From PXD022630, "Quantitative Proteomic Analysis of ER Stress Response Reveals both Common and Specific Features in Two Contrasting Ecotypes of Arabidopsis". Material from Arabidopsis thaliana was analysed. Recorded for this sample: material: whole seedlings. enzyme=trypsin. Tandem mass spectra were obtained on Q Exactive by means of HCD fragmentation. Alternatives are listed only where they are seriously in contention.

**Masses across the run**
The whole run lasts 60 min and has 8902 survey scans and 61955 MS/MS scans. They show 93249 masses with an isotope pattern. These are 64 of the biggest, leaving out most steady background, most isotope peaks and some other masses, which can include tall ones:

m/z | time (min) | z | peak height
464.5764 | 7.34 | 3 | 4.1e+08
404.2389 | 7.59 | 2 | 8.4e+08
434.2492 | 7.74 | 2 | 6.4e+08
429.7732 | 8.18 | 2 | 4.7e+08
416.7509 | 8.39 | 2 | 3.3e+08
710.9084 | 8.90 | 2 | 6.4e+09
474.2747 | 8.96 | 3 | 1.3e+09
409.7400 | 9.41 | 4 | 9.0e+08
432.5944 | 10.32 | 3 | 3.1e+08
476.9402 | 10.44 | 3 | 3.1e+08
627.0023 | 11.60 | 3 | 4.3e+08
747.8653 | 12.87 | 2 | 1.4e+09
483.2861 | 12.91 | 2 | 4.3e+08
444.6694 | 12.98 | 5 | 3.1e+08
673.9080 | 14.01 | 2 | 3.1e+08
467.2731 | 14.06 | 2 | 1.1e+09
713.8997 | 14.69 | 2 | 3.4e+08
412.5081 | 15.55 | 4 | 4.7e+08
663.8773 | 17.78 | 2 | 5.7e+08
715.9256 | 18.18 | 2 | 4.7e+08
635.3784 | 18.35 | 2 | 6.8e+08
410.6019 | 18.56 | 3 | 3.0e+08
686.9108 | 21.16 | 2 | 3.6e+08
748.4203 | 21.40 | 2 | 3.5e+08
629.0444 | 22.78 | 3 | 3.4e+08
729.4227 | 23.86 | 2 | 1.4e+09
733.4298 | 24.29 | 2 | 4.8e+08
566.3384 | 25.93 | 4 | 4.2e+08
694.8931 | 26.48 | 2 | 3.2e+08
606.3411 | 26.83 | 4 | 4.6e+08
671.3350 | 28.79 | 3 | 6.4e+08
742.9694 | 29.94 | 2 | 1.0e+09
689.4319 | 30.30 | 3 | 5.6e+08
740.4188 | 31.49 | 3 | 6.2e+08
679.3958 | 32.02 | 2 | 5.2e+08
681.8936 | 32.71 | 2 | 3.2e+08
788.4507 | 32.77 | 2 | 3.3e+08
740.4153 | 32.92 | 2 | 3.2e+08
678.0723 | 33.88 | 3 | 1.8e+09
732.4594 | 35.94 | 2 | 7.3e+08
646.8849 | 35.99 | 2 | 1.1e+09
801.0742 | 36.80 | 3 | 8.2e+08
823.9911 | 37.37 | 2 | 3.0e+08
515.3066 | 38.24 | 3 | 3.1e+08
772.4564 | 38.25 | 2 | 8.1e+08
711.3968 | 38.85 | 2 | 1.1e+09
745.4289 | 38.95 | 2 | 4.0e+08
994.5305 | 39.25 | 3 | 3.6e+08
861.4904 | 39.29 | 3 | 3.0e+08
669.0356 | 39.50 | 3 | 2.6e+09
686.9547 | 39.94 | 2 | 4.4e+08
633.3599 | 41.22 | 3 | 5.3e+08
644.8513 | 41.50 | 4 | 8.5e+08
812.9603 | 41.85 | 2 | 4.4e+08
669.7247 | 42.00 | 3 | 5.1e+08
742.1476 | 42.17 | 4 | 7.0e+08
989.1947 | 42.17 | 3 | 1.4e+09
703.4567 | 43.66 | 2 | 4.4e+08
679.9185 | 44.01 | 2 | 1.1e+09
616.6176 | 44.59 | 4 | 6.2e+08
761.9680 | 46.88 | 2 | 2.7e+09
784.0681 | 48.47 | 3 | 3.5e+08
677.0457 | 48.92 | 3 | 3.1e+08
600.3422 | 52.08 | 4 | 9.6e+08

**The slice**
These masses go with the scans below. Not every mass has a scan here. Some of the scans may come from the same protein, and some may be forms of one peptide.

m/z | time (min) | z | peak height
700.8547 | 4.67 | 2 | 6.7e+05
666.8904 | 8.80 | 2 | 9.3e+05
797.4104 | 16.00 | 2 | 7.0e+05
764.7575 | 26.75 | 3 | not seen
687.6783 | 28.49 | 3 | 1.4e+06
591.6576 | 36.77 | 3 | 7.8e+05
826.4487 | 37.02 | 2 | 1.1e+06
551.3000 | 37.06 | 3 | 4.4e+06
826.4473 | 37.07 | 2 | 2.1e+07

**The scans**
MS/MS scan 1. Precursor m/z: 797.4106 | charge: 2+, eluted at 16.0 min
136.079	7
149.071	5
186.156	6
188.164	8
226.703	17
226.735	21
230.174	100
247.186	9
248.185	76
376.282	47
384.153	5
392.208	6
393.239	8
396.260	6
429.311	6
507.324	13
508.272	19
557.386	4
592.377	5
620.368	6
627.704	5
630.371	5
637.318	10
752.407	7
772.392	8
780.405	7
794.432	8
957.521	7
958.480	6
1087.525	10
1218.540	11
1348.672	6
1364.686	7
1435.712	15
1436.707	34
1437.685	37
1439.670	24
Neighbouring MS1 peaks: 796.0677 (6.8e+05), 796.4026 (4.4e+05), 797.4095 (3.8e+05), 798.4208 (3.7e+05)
ID: [TMT6plex]-YN[Deamidated]EYGTEMK[TMT6plex] - firm
Source protein: Cytochrome P450 83B1 (CYP83B1, O65782)
Explained peaks: 376.282 [y1], 507.324 [y2], 794.432 [y5], 957.521 [y6], 393.239 [b1], 508.272 [b2], 637.318 [b3], 1218.540 [b8], 136.079 [immonium Y], 230.174 [whole tag]

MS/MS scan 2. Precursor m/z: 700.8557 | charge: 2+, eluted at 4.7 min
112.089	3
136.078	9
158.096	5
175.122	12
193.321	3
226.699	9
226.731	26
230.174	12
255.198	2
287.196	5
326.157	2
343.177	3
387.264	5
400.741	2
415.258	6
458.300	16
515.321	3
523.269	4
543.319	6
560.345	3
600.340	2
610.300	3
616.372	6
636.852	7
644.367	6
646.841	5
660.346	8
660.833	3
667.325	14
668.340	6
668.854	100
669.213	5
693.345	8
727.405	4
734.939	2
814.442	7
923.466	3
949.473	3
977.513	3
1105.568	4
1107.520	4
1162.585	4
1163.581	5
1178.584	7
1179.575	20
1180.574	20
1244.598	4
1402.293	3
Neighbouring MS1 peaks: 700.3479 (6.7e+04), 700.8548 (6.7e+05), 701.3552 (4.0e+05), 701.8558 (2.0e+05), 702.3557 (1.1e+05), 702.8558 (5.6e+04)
ID: [TMT6plex]-GQQTM[Oxidation]SYQGR - firm
Source protein: Cytochrome P450 83B1 (CYP83B1, O65782)
Explained peaks: 175.122 [y1], 523.269 [y4], 610.300 [y5], 287.196 [b1], 415.258 [b2], 543.319 [b3], 644.367 [b4], 158.096 [y1-NH3], 343.177 [y3-NH3], 693.345 [y6-CH4SO], 727.405 [b5-CH4SO], 814.442 [b6-CH4SO], 977.513 [b7-CH4SO], 1105.568 [b8-CH4SO], 1162.585 [b9-CH4SO], 387.264 [a2], 515.321 [a3], 616.372 [a4], 668.854 [p-CH4SO^2], 112.089 [immonium R-NH3], 136.078 [immonium Y], 230.174 [whole tag], 1163.581 [b9-CH4SO iso1]

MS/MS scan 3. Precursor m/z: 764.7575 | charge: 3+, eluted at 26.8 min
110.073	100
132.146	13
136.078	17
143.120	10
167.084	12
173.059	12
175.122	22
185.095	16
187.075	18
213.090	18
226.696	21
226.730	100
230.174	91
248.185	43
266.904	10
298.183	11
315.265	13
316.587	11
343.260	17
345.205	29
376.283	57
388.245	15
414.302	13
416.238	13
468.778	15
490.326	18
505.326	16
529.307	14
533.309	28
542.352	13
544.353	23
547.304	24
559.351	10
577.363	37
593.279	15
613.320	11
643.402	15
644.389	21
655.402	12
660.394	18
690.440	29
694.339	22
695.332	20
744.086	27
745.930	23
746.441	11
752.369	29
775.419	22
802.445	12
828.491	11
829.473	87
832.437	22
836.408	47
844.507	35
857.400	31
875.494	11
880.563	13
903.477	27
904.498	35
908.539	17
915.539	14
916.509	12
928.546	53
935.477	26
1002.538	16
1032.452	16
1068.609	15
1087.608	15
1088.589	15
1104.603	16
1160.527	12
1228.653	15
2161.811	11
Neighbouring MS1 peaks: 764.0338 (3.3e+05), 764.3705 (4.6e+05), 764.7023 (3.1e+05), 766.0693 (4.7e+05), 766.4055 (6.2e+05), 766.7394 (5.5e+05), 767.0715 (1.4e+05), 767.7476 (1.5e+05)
ID: [TMT6plex]-LAGATADVHC[Carbamidomethyl]YDVLSNK[TMT6plex] - firm
Source protein: Serine/threonine-protein phosphatase BSL2 (BSL2, Q9SJF0) (or a close relative)
Explained peaks: 376.283 [y1], 490.326 [y2], 577.363 [y3], 690.440 [y4], 343.260 [b1], 414.302 [b2], 542.352 [b4], 643.402 [b5], 829.473 [b7], 928.546 [b8], 533.309 [b9^2], 613.320 [b10^2], 752.369 [b12^2], 559.351 [y3-H2O], 315.265 [a1], 110.073 [immonium H], 136.078 [immonium Y], 230.174 [whole tag]

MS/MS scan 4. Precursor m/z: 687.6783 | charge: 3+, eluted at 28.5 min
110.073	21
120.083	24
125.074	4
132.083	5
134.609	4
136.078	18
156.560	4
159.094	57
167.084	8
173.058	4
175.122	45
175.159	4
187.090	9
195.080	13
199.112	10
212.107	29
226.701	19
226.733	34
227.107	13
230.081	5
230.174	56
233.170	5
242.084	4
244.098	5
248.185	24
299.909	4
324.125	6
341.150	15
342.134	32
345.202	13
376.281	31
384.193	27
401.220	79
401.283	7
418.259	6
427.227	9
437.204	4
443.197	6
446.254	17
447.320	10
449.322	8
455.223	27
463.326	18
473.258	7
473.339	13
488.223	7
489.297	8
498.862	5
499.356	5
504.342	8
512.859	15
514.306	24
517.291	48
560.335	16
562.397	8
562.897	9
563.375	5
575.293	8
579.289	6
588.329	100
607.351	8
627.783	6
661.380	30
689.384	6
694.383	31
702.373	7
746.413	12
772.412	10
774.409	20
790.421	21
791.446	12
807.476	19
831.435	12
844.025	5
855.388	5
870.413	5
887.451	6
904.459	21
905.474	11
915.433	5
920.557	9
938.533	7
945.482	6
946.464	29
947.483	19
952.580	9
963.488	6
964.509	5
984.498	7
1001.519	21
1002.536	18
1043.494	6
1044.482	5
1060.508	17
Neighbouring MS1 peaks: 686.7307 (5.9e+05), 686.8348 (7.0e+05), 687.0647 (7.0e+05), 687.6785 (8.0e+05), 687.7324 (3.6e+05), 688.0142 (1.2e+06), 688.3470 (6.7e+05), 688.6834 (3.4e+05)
ID: [TMT6plex]-DTAAWGDNPNEFIPER - firm
Source protein: Cytochrome P450 83B1 (CYP83B1, O65782)
Explained peaks: 175.122 [y1], 401.220 [y3], 514.306 [y4], 661.380 [y5], 790.421 [y6], 904.459 [y7], 1001.519 [y8], 345.202 [b1], 446.254 [b2], 517.291 [b3], 588.329 [b4], 774.409 [b5], 831.435 [b6], 946.464 [b7], 1060.508 [b8], 384.193 [y3-NH3], 772.412 [y6-H2O], 984.498 [y8-NH3], 418.259 [a2], 489.297 [a3], 560.335 [a4], 746.413 [a5], 173.058 [int GD], 199.112 [int PE-CO], 212.107 [int NP], 227.107 [int PE], 230.081 [int DN], 244.098 [int NE], 341.150 [int PNE], 488.223 [int PNEF], 120.083 [immonium F], 159.094 [immonium W], 230.174 [whole tag], 905.474 [y7 iso1], 1002.536 [y8 iso1]

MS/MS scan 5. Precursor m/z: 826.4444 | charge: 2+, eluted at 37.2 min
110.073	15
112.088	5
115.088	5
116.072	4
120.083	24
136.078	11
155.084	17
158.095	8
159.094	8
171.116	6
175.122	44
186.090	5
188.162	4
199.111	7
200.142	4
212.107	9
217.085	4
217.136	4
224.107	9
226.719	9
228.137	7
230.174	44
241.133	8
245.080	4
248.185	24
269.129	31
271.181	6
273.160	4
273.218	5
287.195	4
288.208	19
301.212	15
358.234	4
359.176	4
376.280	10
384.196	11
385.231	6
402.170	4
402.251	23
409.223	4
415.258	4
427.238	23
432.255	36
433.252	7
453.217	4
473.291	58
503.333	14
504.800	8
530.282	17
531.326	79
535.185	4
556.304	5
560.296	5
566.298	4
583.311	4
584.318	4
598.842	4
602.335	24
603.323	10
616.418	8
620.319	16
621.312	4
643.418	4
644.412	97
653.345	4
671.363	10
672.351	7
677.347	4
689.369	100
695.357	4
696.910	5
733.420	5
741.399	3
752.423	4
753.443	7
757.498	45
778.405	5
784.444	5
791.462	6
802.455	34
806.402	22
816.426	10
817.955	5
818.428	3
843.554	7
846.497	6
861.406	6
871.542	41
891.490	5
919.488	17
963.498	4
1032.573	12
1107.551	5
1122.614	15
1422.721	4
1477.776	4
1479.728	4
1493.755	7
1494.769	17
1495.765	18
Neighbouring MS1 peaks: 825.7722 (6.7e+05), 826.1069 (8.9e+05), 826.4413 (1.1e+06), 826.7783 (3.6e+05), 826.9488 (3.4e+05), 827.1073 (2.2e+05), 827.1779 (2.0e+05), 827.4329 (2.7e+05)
ID: [TMT6plex]-GQDFELLPFGSGR - firm
Source protein: Cytochrome P450 83B1 (CYP83B1, O65782)
Explained peaks: 175.122 [y1], 620.319 [y6], 846.497 [y8], 1122.614 [y10], 287.195 [b1], 415.258 [b2], 530.282 [b3], 806.402 [b5], 919.488 [b6], 1032.573 [b7], 1477.776 [b12], 158.095 [y1-NH3], 359.176 [y4-NH3], 778.405 [a5], 891.490 [a6], 112.088 [immonium R-NH3], 120.083 [immonium F], 230.174 [whole tag], 621.312 [y6 iso1]

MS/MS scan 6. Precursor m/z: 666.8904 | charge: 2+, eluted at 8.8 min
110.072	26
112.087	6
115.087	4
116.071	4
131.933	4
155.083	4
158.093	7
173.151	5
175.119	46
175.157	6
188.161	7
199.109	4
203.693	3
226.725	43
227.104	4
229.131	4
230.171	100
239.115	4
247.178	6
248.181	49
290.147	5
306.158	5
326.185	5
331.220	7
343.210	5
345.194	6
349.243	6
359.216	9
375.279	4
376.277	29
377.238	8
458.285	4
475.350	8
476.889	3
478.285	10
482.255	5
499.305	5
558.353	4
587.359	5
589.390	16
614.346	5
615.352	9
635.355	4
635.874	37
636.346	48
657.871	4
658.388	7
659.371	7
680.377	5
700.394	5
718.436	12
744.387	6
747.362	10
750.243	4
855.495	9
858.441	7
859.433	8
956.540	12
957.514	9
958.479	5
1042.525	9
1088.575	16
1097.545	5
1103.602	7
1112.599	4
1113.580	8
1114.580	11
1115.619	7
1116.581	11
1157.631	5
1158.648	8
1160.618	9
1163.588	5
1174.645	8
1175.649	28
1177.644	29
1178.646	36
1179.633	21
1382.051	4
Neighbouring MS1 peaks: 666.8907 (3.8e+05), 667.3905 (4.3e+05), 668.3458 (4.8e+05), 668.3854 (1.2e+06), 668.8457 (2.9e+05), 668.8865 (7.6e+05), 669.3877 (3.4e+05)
ID: [TMT6plex]-FTHENVK[TMT6plex] - firm
Source protein: Cytochrome P450 83B1 (CYP83B1, O65782)
Explained peaks: 376.277 [y1], 475.350 [y2], 589.390 [y3], 718.436 [y4], 855.495 [y5], 956.540 [y6], 377.238 [b1], 478.285 [b2], 615.352 [b3], 744.387 [b4], 858.441 [b5], 957.514 [b6], 349.243 [a1], 587.359 [a3], 657.871 [p-H2O^2], 658.388 [p-NH3^2], 110.072 [immonium H], 230.171 [whole tag], 859.433 [b5 iso1]

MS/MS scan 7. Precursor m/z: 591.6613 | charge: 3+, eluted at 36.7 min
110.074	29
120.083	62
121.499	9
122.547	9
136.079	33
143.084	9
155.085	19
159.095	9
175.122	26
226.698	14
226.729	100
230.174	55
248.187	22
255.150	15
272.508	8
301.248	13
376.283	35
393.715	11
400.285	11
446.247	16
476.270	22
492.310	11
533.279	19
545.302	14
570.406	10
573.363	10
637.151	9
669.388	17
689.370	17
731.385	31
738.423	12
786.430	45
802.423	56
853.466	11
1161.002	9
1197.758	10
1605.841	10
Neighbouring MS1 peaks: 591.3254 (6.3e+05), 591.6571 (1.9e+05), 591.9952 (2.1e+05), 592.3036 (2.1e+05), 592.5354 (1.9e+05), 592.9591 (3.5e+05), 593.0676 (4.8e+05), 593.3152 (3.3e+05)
ID: [TMT6plex]-WEWAIAPGVSPSSR selected as M+1 - firm
Source protein: Serine/threonine-protein phosphatase BSL2 (BSL2, Q9SJF0)
Explained peaks: 175.122 [y1], 446.247 [y4], 533.279 [y5], 689.370 [y7], 786.430 [y8], 393.715 [y8^2], 545.302 [b2], 731.385 [b3], 802.423 [b4], 159.095 [immonium W], 230.174 [whole tag]

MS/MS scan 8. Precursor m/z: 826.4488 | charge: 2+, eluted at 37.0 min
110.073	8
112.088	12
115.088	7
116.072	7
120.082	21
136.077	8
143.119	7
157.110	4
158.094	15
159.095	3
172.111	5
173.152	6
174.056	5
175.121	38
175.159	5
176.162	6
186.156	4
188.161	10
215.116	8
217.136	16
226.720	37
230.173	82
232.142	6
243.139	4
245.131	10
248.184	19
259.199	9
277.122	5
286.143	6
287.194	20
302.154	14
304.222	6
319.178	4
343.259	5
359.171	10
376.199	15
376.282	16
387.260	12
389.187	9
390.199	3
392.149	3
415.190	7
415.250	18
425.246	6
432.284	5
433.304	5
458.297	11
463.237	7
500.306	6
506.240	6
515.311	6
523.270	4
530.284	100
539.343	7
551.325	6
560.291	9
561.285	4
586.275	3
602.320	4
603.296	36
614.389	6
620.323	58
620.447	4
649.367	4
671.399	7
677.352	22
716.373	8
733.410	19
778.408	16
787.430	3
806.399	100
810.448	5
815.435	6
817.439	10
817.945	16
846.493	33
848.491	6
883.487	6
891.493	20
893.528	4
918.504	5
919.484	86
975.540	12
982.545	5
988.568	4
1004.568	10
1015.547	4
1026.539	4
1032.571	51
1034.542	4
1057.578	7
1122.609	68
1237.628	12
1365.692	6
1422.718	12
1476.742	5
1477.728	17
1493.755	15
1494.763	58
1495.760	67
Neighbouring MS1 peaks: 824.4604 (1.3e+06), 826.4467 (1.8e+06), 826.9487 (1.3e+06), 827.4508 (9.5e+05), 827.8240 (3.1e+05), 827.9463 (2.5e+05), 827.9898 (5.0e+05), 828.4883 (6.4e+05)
Same precursor as scan 5 and at about the same time. Recurring here: scan 5's b3, b5, b6, b7, y1, y6, y8 and y10.
ID: [TMT6plex]-GQDFELLPFGSGR - firm
Source protein: Cytochrome P450 83B1 (CYP83B1, O65782)
Explained peaks: 175.121 [y1], 232.142 [y2], 319.178 [y3], 376.199 [y4], 523.270 [y5], 620.323 [y6], 733.410 [y7], 846.493 [y8], 975.540 [y9], 1122.609 [y10], 1237.628 [y11], 1365.692 [y12], 287.194 [b1], 415.250 [b2], 530.284 [b3], 677.352 [b4], 806.399 [b5], 919.484 [b6], 1032.571 [b7], 157.110 [y1-H2O], 158.094 [y1-NH3], 215.116 [y2-NH3], 302.154 [y3-NH3], 359.171 [y4-NH3], 506.240 [y5-NH3], 602.320 [y6-H2O], 603.296 [y6-NH3], 716.373 [y7-NH3], 1015.547 [b7-NH3], 259.199 [a1], 387.260 [a2], 649.367 [a4], 778.408 [a5], 891.493 [a6], 1004.568 [a7], 817.439 [p-H2O^2], 217.136 [int PF-CO], 243.139 [int EL], 245.131 [int PF], 277.122 [int FE], 389.187 [int PFGS], 392.149 [int DFE], 112.088 [immonium R-NH3], 120.082 [immonium F], 230.173 [whole tag], 159.095 [y1-NH3 iso1], 817.945 [p-H2O^2 iso1]

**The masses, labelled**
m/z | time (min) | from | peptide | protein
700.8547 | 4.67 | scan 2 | [TMT6plex]-GQQTM[Oxidation]SYQGR | CYP83B1
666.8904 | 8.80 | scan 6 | [TMT6plex]-FTHENVK[TMT6plex] | CYP83B1
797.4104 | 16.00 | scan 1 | [TMT6plex]-YN[Deamidated]EYGTEMK[TMT6plex] | CYP83B1
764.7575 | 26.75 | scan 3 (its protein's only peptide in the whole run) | [TMT6plex]-LAGATADVHC[Carbamidomethyl]YDVLSNK[TMT6plex] | BSL2 (or a close relative) (rests on one peptide)
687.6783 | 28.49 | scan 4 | [TMT6plex]-DTAAWGDNPNEFIPER | CYP83B1
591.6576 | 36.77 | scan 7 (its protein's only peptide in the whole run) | [TMT6plex]-WEWAIAPGVSPSSR selected as M+1 | BSL2 (rests on one peptide)
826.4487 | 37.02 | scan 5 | [TMT6plex]-GQDFELLPFGSGR | CYP83B1
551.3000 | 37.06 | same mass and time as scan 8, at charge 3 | [TMT6plex]-GQDFELLPFGSGR | CYP83B1
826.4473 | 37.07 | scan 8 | [TMT6plex]-GQDFELLPFGSGR | CYP83B1

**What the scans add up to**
- Scans 1, 2, 4, 5, 6 and 8: 5 peptides of Cytochrome P450 83B1 (CYP83B1, O65782). These scans cover residues 102-111, 190-198, 284-290, 399-414 and 426-438 of its 499 residues.
- Scans 3 and 7: 2 peptides of Serine/threonine-protein phosphatase BSL2 (BSL2, Q9SJF0). These scans cover residues 158-174 and 334-347 of its 1018 residues. 1 of the peptides could also come from a close relative.